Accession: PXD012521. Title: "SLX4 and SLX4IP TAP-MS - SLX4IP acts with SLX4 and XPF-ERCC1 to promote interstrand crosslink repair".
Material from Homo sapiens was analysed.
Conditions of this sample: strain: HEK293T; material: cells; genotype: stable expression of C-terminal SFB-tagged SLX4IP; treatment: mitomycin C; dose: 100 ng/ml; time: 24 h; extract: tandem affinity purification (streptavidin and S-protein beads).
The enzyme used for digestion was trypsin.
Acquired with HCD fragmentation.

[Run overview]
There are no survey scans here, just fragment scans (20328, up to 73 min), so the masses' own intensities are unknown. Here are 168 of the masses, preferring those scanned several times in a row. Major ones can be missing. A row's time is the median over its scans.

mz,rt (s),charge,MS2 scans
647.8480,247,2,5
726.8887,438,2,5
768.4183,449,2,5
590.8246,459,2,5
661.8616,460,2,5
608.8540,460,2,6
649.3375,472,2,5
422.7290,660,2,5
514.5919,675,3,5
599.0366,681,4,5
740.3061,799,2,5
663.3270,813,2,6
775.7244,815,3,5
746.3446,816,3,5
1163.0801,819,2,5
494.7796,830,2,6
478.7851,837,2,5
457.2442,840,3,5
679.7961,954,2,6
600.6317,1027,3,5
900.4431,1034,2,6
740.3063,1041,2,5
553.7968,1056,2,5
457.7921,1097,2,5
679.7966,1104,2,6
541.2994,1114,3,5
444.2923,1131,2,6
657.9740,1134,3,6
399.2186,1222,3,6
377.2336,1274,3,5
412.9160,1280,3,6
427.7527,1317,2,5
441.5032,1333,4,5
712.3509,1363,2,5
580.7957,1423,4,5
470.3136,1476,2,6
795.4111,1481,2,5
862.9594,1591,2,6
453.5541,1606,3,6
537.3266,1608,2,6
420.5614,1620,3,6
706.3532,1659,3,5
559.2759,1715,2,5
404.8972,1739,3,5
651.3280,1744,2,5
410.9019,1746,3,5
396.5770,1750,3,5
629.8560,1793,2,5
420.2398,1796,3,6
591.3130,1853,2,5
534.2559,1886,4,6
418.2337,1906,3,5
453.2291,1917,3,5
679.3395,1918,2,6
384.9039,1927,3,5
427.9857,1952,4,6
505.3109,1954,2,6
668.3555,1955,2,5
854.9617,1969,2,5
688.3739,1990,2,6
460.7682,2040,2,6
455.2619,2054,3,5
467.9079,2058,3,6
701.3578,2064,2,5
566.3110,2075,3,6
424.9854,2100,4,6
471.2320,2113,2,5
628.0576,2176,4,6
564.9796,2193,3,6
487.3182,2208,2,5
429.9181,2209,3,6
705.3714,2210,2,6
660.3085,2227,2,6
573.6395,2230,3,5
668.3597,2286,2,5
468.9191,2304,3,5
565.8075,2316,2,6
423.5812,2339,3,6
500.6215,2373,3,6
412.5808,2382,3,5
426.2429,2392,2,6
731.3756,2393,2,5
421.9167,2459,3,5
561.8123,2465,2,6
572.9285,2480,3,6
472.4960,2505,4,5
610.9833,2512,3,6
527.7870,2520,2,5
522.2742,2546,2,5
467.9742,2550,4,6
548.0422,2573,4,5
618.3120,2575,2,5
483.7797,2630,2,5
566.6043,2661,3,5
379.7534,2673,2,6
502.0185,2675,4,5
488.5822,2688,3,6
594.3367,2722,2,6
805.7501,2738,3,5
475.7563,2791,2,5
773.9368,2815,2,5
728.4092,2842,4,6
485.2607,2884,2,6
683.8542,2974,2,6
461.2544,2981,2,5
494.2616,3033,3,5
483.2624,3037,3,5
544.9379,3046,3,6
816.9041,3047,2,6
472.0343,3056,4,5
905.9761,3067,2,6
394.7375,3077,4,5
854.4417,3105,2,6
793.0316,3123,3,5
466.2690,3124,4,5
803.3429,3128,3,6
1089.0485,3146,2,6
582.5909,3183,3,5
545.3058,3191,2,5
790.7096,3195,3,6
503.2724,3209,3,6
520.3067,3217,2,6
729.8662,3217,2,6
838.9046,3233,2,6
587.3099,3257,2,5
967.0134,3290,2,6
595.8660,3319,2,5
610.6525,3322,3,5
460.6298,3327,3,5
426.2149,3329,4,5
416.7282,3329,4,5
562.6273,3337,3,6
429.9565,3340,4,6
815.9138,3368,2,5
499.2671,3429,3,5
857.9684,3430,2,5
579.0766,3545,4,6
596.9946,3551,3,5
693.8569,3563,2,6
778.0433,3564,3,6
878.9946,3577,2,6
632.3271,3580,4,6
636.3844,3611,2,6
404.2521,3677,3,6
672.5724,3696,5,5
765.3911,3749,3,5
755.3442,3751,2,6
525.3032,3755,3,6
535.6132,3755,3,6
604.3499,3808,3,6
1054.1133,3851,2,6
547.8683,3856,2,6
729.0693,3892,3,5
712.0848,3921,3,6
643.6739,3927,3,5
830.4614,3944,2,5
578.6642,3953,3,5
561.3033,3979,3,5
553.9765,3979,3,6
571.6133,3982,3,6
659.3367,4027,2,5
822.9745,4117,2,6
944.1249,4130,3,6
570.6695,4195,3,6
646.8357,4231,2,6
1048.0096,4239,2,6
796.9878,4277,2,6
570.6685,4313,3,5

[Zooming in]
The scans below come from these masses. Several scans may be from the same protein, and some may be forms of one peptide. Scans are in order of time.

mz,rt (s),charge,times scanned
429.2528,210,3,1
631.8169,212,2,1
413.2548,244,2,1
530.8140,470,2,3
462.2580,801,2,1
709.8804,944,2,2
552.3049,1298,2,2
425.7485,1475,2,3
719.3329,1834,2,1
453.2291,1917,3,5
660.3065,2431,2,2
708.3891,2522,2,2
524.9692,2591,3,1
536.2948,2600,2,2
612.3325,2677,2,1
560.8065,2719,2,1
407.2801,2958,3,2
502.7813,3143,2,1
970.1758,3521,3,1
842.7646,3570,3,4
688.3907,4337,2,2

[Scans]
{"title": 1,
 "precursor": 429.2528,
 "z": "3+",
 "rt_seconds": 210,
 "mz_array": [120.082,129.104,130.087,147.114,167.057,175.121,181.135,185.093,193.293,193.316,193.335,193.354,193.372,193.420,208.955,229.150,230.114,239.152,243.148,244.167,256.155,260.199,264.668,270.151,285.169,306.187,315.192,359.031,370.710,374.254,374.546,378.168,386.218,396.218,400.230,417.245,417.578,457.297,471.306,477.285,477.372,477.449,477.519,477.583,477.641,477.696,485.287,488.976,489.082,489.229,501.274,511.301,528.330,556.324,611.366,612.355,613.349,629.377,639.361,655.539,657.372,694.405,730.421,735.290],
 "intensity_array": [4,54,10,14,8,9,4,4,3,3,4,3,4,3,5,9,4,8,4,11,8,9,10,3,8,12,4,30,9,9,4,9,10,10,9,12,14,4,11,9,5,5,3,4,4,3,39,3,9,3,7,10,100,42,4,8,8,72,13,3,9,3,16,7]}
Assignments:
y1 +K 147.114
y2 +P 244.167
y4 +AR 471.306
y5 +G 528.330
y5++ 264.668
y6 +T 629.377
y6++ 315.192
y7 +T 730.421
b4 485.287
b4++ 243.148
b5 +A 556.324
b6 +T 657.372
y1-H2O 129.104
y1-NH3 130.087
y5-NH3 511.301
y5-NH3++ 256.155
y6-H2O 611.366
y6-NH3 612.355
y6-H2O++ 306.187
b2-NH3 239.152
b2-NH3++ 120.082
b5-NH3++ 270.151
b6-H2O 639.361
b7-H2O++ 370.710
int. TQ 230.114
int. GAR 285.169
int. RTQ 386.218
Possible peptides:
* VRTQATTGARPK (0.99)
From: G-protein coupled receptor-associated sorting protein 2 (GPRASP2, Q96D09)

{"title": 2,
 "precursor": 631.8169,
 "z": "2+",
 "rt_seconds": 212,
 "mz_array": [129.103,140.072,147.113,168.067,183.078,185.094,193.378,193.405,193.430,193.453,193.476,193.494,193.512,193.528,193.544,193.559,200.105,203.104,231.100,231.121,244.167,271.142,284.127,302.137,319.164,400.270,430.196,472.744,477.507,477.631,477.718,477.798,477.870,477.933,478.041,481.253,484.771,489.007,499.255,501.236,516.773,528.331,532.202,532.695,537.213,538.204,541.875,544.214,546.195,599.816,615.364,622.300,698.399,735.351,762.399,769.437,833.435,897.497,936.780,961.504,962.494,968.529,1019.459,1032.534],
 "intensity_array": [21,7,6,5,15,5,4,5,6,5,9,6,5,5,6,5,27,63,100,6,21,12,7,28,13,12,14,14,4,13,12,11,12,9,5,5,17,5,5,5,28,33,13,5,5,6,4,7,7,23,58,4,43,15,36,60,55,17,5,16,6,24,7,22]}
Assignments:
y1 +K 147.113
y2 +P 244.167
y3 +R 400.270
y5 +GA 528.331
y6 +S 615.364
y7 +M(+15.99) 762.399
y8 +A 833.435
y9 +Q 961.504
y9++ 481.253
y10 +A 1032.534
y10++ 516.773
b2 +TE 231.100
b3 +A 302.137
b4 +Q 430.196
b5 +A 501.236
b10 1019.459
y1-H2O 129.103
y7-CH4SO 698.399
y8-CH4SO 769.437
y9-CH4SO 897.497
y9-NH3++ 472.744
y10-CH4SO 968.529
y10-CH4SO++ 484.771
b3-H2O 284.127
a2 203.104
parent-CH4SO++ 599.816
int. AQ 200.105
int. AQA 271.142
Possible peptides:
* TEAQAM(+15.99)SGARPK (0.99)
From: G-protein coupled receptor-associated sorting protein 2 (GPRASP2, Q96D09)

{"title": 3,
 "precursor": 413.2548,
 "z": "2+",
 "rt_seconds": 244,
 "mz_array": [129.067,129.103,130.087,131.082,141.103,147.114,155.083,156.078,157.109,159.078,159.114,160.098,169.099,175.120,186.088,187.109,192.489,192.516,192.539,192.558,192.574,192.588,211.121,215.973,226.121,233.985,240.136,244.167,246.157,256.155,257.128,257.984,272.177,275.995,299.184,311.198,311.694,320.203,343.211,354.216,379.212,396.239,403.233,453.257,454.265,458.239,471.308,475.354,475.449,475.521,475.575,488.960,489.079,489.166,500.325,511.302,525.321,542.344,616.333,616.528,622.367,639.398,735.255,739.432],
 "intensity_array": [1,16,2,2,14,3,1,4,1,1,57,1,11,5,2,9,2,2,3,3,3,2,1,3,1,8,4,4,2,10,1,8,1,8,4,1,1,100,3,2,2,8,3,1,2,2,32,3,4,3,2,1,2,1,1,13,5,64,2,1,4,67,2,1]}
Assignments:
y1 +K 147.114
y2 +P 244.167
y4 +AR 471.308
y5 +A 542.344
y6 +P 639.398
y6++ 320.203
b2 +SV 187.109
y1-H2O 129.103
y1-NH3 130.087
y5-NH3 525.321
y6-NH3 622.367
b2-H2O 169.099
a2 159.114
int. PAA 240.136
int. AAR 299.184
int. PAAR 396.239
Possible peptides:
* SVPAARPK (0.98)
From: G-protein coupled receptor-associated sorting protein 2 (GPRASP2, Q96D09)

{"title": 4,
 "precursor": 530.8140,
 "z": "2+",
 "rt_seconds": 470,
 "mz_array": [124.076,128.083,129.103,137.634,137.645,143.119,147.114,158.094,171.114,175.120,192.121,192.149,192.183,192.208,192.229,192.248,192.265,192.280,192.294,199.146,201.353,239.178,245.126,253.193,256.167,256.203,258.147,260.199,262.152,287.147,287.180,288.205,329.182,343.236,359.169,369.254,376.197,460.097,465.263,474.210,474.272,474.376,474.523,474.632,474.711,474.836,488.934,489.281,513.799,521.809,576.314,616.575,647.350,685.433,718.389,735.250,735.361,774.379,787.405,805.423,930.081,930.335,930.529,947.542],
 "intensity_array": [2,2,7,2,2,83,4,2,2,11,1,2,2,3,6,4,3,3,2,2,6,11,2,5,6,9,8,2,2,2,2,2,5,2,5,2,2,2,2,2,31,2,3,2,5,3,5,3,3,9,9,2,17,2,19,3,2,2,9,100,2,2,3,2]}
Assignments:
y1 +R 175.120
y2 +S 262.152
y3 +N 376.197
y4 +L 489.281
y5 +S 576.314
y6 +A 647.350
y7 +A 718.389
y8 +S 805.423
y9 +K(+14.02) 947.542
y9++ 474.272
b2 +LK(+14.02) 256.203
b3 +S 343.236
b7 685.433
y1-NH3 158.094
y2-NH3 245.126
y3-NH3 359.169
y8-H2O 787.405
y9-H2O++ 465.263
b2-NH3 239.178
parent-H2O++ 521.809
Possible peptides:
* LK(+14.02)SAASLNSR (0.90)
From: Serine protease 1 (PRSS1, P00760, Bos taurus), a common contaminant

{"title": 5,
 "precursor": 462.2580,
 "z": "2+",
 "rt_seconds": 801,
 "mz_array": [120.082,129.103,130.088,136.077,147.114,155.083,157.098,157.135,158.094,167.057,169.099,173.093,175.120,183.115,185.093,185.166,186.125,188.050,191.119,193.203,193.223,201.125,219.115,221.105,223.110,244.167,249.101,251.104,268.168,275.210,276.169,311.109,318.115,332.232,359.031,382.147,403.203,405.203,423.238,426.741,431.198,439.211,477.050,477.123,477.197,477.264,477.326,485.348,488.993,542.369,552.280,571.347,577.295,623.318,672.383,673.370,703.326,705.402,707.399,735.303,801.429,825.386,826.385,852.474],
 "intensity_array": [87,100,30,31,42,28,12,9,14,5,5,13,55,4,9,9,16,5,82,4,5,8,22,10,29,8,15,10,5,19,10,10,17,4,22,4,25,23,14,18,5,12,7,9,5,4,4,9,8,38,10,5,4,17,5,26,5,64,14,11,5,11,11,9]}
Assignments:
y1 +K 147.114
y2 +K 275.210
y4 +PL 485.348
y5 +G 542.369
y6 +M(+31.99) 705.402
y7 +F 852.474
y7++ 426.741
b2 +AF 219.115
b3 +M(+31.99) 382.147
y1-H2O 129.103
y1-NH3 130.088
a2 191.119
int. GPL 268.168
int. M(+31.99)GP 318.115
int. M(+31.99)GPL 431.198
F immonium 120.082
Possible peptides:
* AFM(+31.99)GPLKK (0.90)
From: Large ribosomal subunit protein uL3 (RPL3, P39023)

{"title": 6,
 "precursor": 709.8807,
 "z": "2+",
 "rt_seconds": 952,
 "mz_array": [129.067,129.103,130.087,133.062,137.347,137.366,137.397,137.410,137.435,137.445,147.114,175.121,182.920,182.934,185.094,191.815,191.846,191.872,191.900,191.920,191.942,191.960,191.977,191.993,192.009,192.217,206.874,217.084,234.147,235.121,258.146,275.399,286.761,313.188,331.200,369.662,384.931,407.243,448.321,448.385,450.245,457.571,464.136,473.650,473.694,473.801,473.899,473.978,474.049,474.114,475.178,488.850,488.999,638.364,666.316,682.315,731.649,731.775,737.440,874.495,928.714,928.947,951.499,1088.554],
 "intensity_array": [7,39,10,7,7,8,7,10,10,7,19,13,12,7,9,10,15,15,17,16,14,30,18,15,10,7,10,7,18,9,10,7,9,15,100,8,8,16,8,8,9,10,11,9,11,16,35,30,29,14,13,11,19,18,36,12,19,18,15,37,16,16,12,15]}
Assignments:
y1 +K 147.114
y2 +S 234.147
y3 +P 331.200
y6 +GIH 638.364
y7 +V 737.440
y8 +H 874.495
b7 682.315
b10 +VGI 951.499
b11 +H 1088.554
y1-H2O 129.103
y1-NH3 130.087
y3-H2O 313.188
y4-H2O 450.245
int. HVGI 407.243
Possible peptides:
* AN(+0.98)GTTVHVGIHPSK (0.95)
From: Large ribosomal subunit protein uL24 (RPL26, P61254) (or a close relative)

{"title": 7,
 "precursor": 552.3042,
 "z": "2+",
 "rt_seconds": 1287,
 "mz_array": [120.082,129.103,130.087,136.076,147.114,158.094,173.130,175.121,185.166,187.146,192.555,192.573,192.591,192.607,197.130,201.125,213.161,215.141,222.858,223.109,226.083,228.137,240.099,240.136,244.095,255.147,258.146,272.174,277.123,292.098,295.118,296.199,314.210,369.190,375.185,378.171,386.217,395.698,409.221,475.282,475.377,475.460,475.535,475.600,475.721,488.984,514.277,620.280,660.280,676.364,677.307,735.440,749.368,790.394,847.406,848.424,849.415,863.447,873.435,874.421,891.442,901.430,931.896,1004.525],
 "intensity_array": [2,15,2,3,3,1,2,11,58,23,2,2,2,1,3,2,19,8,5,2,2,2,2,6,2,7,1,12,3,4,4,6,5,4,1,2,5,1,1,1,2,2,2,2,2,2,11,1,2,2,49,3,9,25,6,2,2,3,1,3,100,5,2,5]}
Assignments:
y1 +R 175.121
y2 +P 272.174
y3 +N 386.217
y4 +Q 514.277
y5 +M(+31.99) 677.307
y6 +I 790.394
y6++ 395.698
y7 +T 891.442
y8 +I 1004.525
b2 +VI 213.161
b3 +T 314.210
y1-NH3 158.094
y2-NH3 255.147
y3-NH3 369.190
y5-NH3 660.280
y7-H2O 873.435
y7-NH3 874.421
b3-H2O 296.199
a2 185.166
int. IT-CO 187.146
int. IT-H2O 197.130
int. IT 215.141
int. IM(+31.99) 277.123
int. M(+31.99)Q 292.098
int. TIM(+31.99) 378.171
Possible peptides:
* VITIM(+31.99)QNPR (0.90)
From: Small ribosomal subunit protein uS13 (RPS18, P62269)

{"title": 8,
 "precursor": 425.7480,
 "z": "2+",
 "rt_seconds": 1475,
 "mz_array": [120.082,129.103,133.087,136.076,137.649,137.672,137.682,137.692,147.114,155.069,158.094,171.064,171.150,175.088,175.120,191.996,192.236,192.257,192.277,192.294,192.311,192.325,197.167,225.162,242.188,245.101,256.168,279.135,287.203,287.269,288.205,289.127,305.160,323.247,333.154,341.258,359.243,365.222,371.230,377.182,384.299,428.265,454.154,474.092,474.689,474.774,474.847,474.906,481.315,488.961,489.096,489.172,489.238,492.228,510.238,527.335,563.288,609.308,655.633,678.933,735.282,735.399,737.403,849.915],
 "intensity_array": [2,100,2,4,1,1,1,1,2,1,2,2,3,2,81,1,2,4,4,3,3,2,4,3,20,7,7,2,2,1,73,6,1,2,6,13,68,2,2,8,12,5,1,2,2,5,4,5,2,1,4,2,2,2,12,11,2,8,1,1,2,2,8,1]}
Assignments: no ion series assigned
Possible peptides: not identified

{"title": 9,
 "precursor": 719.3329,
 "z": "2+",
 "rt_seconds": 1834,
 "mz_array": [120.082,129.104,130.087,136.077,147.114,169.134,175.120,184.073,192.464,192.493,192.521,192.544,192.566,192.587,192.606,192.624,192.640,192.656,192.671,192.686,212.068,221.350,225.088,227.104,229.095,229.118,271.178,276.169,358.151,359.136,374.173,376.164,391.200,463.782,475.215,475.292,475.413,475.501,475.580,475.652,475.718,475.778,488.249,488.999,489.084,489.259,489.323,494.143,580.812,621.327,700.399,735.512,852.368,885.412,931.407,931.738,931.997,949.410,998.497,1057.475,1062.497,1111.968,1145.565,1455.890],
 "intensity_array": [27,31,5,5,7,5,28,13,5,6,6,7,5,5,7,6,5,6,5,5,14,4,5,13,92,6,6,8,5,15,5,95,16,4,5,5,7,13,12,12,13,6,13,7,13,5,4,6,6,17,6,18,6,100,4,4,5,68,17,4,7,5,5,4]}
Assignments:
y1 +R 175.120
y2 +T 276.169
y8 949.410
y8++ 475.215
y9 +L 1062.497
b2 +NN 229.095
b3 +F 376.164
y4-CH4SO 488.249
y8-CH4SO 885.412
y8-H2O 931.407
y9-CH4SO 998.497
y10-CH4SO 1145.565
b2-NH3 212.068
b3-H2O 358.151
b3-NH3 359.136
F immonium 120.082
Possible peptides:
* NNFLPNADM(+15.99)ETR (0.99)
From: Ubiquitin carboxyl-terminal hydrolase 9X (USP9X, Q93008)

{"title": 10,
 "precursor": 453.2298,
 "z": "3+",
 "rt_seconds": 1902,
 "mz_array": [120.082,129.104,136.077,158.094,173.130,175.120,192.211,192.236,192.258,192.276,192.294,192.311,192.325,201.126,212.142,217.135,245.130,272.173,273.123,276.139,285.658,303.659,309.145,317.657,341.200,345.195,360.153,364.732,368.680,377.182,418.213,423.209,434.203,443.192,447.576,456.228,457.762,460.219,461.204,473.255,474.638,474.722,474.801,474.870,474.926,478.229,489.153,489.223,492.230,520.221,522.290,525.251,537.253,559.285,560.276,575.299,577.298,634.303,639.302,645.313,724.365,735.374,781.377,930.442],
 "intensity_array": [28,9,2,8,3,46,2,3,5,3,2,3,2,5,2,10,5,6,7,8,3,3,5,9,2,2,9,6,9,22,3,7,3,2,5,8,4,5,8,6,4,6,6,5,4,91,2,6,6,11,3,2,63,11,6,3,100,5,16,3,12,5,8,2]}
Assignments:
y1 +R 175.120
y3 +SD 377.182
y4 +T 478.229
y5 +V 577.298
y6 +F 724.365
b2 +M(+15.99)K 276.139
b3 +F 423.209
b4 +N 537.253
b5 +P 634.303
b5++ 317.657
b6 +F 781.377
y1-NH3 158.094
y2-NH3 273.123
y3-NH3 360.153
y4-H2O 460.219
y4-NH3 461.204
y5-H2O 559.285
y5-NH3 560.276
b2-CH4SO 212.142
b4-CH4SO 473.255
b4-NH3 520.221
b5-NH3++ 309.145
int. VT-CO 173.130
int. VT 201.126
int. PF-CO 217.135
int. PF 245.130
F immonium 120.082
Possible peptides:
* M(+15.99)KFNPFVTSDR (0.99)
From: Large ribosomal subunit protein uL24 (RPL26, P61254) (or a close relative)

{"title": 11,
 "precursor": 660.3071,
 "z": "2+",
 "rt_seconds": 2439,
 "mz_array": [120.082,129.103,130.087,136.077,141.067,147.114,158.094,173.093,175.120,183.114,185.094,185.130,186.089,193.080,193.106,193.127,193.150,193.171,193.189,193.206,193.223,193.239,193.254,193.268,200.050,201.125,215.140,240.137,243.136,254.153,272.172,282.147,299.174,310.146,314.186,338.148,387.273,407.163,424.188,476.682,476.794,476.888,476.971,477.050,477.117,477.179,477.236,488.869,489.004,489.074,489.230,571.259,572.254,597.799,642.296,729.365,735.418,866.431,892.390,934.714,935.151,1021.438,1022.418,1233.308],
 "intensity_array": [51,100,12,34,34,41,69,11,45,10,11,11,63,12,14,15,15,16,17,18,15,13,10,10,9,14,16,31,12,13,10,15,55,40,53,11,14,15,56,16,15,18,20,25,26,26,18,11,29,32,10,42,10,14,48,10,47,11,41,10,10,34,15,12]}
Assignments:
y1 +K 147.114
y2 +M(+31.99) 310.146
y3 +N 424.188
y4 +F 571.259
y5 +A 642.296
y7 +SY 892.390
y8 +E 1021.438
b2 +NA 186.089
b3 +L 299.174
y1-H2O 129.103
y1-NH3 130.087
y3-NH3 407.163
b3-NH3 282.147
a2 158.094
F immonium 120.082
Y immonium 136.077
Possible peptides:
* NALESYAFNM(+31.99)K (0.90)
From: Heat shock 70 kDa protein 1A (HSPA1A, P0DMV8) (or a close relative)

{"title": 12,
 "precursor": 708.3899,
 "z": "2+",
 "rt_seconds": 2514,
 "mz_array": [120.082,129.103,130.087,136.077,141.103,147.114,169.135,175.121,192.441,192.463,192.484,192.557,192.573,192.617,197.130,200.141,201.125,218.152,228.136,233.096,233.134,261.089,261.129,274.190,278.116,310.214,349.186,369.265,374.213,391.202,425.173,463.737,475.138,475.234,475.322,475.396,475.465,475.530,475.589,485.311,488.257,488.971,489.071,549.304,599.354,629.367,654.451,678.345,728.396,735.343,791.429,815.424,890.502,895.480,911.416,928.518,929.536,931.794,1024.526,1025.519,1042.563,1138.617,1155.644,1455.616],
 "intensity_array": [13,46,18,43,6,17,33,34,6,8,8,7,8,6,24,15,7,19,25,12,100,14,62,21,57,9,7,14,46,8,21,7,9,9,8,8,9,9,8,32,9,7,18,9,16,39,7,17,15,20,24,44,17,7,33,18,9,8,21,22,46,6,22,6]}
Assignments:
y1 +K 147.114
y2 +A 218.152
y5 +PAV 485.311
y6 +N 599.354
y7 +E 728.396
y8 +S 815.424
y9 +L 928.518
y10 +N 1042.563
y11 +L 1155.644
b2 +M(+15.99)L 261.129
b3 +L 374.213
b4 +N 488.257
y1-H2O 129.103
y1-NH3 130.087
y2-H2O 200.141
y2-NH3 201.125
y11-NH3 1138.617
b2-CH4SO 197.130
b3-CH4SO 310.214
a2 233.134
int. LN 228.136
Possible peptides:
* M(+15.99)LLNLSENPAVAK (0.99)
From: G-protein coupled receptor-associated sorting protein 2 (GPRASP2, Q96D09)

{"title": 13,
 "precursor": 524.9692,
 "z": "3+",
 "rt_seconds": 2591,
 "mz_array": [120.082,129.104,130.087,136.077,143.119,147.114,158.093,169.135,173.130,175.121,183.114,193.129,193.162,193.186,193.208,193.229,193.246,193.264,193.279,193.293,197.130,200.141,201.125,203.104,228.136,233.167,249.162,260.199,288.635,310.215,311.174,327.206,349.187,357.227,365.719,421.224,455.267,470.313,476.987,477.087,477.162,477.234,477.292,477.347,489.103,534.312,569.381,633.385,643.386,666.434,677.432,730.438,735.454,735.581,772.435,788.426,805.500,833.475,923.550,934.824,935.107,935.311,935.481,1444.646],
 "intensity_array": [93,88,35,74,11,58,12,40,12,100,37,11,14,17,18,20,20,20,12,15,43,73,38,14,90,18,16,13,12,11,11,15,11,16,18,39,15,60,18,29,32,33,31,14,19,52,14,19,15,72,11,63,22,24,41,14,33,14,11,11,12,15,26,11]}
Assignments:
y1 +R 175.121
y3 +VM(+15.99) 421.224
y4 +I 534.312
y5 +V 633.385
y6 +P 730.438
y6++ 365.719
b2 +LN 228.136
b3 +V 327.206
b4 +Q 455.267
y1-NH3 158.093
y3-CH4SO 357.227
y4-CH4SO 470.313
y5-CH4SO 569.381
y6-CH4SO 666.434
a2 200.141
int. PVI 310.215
Possible peptides:
* LNVQVTSTPVIVM(+15.99)R (0.99)
From: PAS domain-containing serine/threonine-protein kinase (PASK, Q96RG2)

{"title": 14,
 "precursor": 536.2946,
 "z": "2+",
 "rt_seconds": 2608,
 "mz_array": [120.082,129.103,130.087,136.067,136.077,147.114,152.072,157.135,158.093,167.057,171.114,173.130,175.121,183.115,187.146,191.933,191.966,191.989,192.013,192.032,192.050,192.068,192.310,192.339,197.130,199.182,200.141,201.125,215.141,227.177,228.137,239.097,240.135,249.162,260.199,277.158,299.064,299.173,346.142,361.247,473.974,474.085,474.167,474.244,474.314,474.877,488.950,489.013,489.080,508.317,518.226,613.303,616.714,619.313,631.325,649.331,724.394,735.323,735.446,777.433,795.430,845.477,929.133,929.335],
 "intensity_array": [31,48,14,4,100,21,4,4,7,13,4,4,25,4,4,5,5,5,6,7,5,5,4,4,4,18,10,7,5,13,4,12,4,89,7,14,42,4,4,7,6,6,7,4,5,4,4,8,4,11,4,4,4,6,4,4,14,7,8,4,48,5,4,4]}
Assignments:
y1 +K 147.114
y2 +L 260.199
y3 +T 361.247
y4 +F 508.317
y6 +TD 724.394
y7 +A 795.430
b2 +YI 277.158
y1-H2O 129.103
y1-NH3 130.087
a2 249.162
int. TL-CO 187.146
int. TL-H2O 197.130
int. TL 215.141
F immonium 120.082
Y immonium 136.077
Possible peptides:
* YIATDFTLK (0.99)
From: Nardilysin (NRDC, O43847)

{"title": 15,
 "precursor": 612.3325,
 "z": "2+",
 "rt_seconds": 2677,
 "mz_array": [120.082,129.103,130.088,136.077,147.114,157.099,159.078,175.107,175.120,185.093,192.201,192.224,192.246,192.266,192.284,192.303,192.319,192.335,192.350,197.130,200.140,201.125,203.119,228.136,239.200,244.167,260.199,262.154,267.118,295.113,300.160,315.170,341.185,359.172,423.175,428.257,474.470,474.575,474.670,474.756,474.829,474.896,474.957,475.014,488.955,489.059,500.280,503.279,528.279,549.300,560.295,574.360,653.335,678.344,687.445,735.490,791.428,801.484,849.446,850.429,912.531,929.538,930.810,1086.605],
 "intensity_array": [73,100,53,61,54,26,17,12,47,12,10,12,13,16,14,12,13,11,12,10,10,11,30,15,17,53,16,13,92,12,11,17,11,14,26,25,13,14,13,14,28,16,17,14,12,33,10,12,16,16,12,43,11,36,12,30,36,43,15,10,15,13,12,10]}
Assignments:
y1 +K 147.114
y2 +I 260.199
y5 +SNI 574.360
y6 +I 687.445
y7 +N 801.484
b2 +M(+15.99)F 295.113
b3 +Q 423.175
y1-H2O 129.103
y1-NH3 130.088
y8-NH3 912.531
b3-CH4SO 359.172
a2 267.118
int. NIS 315.170
int. ISNI 428.257
F immonium 120.082
Possible peptides:
* M(+15.99)FQNISNIIK (0.99)
From: G-protein coupled receptor-associated sorting protein 2 (GPRASP2, Q96D09)

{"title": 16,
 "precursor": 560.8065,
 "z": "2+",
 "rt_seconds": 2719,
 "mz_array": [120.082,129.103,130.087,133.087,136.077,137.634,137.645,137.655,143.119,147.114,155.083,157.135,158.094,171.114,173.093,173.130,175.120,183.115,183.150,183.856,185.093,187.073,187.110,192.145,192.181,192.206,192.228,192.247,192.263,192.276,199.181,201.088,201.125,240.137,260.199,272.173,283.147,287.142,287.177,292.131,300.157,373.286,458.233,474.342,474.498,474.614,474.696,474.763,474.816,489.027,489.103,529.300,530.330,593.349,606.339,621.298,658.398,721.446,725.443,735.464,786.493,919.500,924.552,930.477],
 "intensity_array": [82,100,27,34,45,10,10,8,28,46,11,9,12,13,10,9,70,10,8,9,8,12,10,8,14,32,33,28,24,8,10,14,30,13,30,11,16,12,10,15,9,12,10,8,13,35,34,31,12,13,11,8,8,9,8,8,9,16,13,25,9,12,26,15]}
Assignments: no ion series assigned
Possible peptides: unknown

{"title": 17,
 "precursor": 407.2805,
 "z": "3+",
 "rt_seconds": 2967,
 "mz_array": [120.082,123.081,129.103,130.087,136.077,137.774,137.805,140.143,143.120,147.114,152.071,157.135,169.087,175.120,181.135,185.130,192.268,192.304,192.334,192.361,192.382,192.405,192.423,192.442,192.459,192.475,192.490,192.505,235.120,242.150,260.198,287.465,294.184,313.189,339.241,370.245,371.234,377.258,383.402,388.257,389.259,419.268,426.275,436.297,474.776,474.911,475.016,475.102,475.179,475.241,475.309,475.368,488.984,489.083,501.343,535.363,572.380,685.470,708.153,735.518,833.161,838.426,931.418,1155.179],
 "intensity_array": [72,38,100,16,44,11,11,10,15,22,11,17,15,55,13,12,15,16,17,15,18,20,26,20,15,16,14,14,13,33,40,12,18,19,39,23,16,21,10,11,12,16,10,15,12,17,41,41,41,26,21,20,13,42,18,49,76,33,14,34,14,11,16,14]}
Assignments:
y1 +K 147.114
y2 +L 260.198
y3 +Q 388.257
y4 +I 501.343
y5 +A 572.380
y6 +L 685.470
b3 +KLP 339.241
b4 +P 436.297
b5 +V 535.363
y1-H2O 129.103
y1-NH3 130.087
y3-H2O 370.245
y3-NH3 371.234
b4-NH3 419.268
int. PPV 294.184
int. AIQ 313.189
int. LAIQ 426.275
Possible peptides:
* KLPPVLAIQLK (0.99)
From: Ubiquitin carboxyl-terminal hydrolase 9X (USP9X, Q93008)

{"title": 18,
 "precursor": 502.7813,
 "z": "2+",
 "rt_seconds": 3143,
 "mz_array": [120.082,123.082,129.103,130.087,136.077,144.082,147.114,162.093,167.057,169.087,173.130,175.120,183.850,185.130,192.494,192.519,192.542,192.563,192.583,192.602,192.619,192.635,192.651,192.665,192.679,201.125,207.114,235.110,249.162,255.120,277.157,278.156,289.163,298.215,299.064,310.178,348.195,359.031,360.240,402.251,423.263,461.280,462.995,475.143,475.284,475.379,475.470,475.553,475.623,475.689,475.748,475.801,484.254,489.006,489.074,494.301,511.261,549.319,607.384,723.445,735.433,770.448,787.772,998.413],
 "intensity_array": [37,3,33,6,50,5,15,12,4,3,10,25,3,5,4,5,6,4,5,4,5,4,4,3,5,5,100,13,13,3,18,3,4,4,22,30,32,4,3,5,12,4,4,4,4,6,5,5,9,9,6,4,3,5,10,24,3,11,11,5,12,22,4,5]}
Assignments:
y1 +K 147.114
y2 +Y 310.178
y3 +L 423.263
y4 +A 494.301
y5 +L 607.384
y6 +Y 770.448
b2 +SF 235.110
b4 +YL 511.261
y1-H2O 129.103
y1-NH3 130.087
a2 207.114
int. LA 185.130
int. YL-CO 249.162
int. YL 277.157
int. LAL 298.215
int. YLA 348.195
int. YLAL 461.280
F immonium 120.082
Y immonium 136.077
Possible peptides:
* SFYLALYK (0.99)
From: Ribosome quality control complex subunit TCF25 (TCF25, Q9BQ70)

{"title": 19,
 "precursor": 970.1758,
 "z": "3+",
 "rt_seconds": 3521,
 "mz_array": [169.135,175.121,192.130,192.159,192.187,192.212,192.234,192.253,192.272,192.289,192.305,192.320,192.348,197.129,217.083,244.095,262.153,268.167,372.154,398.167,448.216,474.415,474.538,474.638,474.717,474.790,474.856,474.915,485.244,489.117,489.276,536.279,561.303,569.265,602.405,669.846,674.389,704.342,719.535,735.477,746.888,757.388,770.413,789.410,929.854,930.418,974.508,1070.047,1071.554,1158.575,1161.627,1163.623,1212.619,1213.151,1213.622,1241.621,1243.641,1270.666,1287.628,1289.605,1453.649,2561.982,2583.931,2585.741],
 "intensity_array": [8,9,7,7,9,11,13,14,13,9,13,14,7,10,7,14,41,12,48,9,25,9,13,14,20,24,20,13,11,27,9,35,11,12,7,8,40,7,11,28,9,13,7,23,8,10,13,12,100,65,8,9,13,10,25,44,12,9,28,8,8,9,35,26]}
Assignments:
y1 +R 175.121
y2 +S 262.153
y4 +GE 448.216
y5 +L 561.303
y6 +L 674.389
y7 +D 789.410
y9 +GQ 974.508
y10 +P 1071.554
y10++ 536.279
y11 +S 1158.575
y12 +E 1287.628
y20++ 1070.047
y23++ +TAL 1212.619
b2 +DQ 244.095
b3 +Q 372.154
b4 +I 485.244
b7 +TAL 770.413
b11 1241.621
b12++ +P 669.846
b5-NH3 569.265
a11 1213.622
int. PV-CO 169.135
int. PV 197.129
int. ES 217.083
int. PVA 268.167
int. PGQD 398.167
Possible peptides:
* DQQITALGREEPVAIESPGQDLLGESR (0.90)
From: PAS domain-containing serine/threonine-protein kinase (PASK, Q96RG2)

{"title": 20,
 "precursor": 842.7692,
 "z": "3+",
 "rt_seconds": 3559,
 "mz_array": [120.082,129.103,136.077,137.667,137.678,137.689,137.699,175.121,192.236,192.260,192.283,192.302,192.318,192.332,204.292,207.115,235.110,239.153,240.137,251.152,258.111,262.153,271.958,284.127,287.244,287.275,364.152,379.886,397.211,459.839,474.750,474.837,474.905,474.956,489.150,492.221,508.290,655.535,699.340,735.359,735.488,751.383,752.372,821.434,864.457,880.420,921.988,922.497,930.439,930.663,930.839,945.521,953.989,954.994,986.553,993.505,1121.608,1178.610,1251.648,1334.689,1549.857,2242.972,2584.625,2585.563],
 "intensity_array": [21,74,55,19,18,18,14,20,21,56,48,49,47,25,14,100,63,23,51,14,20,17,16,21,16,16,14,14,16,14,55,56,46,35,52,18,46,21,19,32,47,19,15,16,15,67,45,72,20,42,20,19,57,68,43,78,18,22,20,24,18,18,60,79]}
Assignments:
y1 +R 175.121
y2 +S 262.153
y4 +FV 508.290
y6 +QD 751.383
y7 +E 880.420
y8 +L 993.505
y9 +K 1121.608
y11++ +M(+15.99)E 699.340
y16++ 953.989
b2 +AY 235.110
b3 +E 364.152
y16-CH4SO++ 921.988
a2 207.115
parent-CH4SO+++ 821.434
int. PAD 284.127
int. PADL 397.211
F immonium 120.082
Y immonium 136.077
y16-CH4SO++ iso1 922.497
Possible peptides:
* AYEQKPADLLM(+15.99)EKLEQDFVSR (0.99)
From: DNA excision repair protein ERCC-1 (ERCC1, P07992)

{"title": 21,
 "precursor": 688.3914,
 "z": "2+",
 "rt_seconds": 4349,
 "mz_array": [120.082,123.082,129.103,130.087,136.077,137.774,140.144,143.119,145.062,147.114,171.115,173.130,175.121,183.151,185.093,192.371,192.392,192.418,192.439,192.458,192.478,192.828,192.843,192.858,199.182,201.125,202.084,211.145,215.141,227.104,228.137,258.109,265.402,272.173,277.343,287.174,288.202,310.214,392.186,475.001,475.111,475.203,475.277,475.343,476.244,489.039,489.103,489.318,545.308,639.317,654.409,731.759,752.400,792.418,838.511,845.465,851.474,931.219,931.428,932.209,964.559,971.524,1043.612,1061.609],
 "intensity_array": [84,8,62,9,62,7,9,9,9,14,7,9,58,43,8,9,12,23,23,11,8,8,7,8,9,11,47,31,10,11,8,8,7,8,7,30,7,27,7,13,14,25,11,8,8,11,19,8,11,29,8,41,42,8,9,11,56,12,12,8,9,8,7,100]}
Assignments:
y1 +R 175.121
y5 639.317
y6 +L 752.400
y7 +V 851.474
y8 +L 964.559
y9 +P 1061.609
b2 +SG 145.062
b3 +G 202.084
int. GGL 228.137
int. PLV 310.214
Possible peptides:
* SGGLPLVLSM(+31.99)LTR (0.85)
From: Ubiquitin carboxyl-terminal hydrolase 9X (USP9X, Q93008)

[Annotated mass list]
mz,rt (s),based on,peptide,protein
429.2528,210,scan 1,VRTQATTGARPK,GPRASP2
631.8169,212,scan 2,TEAQAM(+15.99)SGARPK,GPRASP2
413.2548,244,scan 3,SVPAARPK,GPRASP2
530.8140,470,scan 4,LK(+14.02)SAASLNSR,"PRSS1 of Bos taurus, a contaminant"
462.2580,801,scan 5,AFM(+31.99)GPLKK,RPL3
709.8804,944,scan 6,AN(+0.98)GTTVHVGIHPSK,RPL26 (or a close relative)
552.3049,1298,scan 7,VITIM(+31.99)QNPR,RPS18
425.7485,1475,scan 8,unlabelled,-
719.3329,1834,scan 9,NNFLPNADM(+15.99)ETR,USP9X
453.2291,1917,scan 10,M(+15.99)KFNPFVTSDR,RPL26 (or a close relative)
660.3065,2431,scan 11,NALESYAFNM(+31.99)K,HSPA1A (or a close relative)
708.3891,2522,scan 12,M(+15.99)LLNLSENPAVAK,GPRASP2
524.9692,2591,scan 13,LNVQVTSTPVIVM(+15.99)R,PASK
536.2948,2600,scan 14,YIATDFTLK,NRDC
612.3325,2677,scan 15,M(+15.99)FQNISNIIK,GPRASP2
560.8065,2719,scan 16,unlabelled,-
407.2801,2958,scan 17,KLPPVLAIQLK,USP9X
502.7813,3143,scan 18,SFYLALYK,TCF25
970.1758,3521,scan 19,DQQITALGREEPVAIESPGQDLLGESR,PASK
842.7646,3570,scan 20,AYEQKPADLLM(+15.99)EKLEQDFVSR,ERCC1
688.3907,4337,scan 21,SGGLPLVLSM(+31.99)LTR,USP9X

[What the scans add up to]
- Scans 1, 2, 3, 12 and 15: 5 peptides of G-protein coupled receptor-associated sorting protein 2 (GPRASP2, Q96D09). These scans cover residues 40-51, 56-75, 741-753 and 783-792 of its 838 residues.
- Scans 6 and 10: 2 peptides of Large ribosomal subunit protein uL24 (RPL26, P61254). These scans cover residues 1-11 and 90-103 of its 145 residues. Each could also come from a close relative.
- Scans 9, 17 and 21: 3 peptides of Ubiquitin carboxyl-terminal hydrolase 9X (USP9X, Q93008). These scans cover residues 1120-1144 and 1788-1798 of its 2554 residues.
- Scans 13 and 19: 2 peptides of PAS domain-containing serine/threonine-protein kinase (PASK, Q96RG2). These scans cover residues 508-534 and 867-880 of its 1323 residues.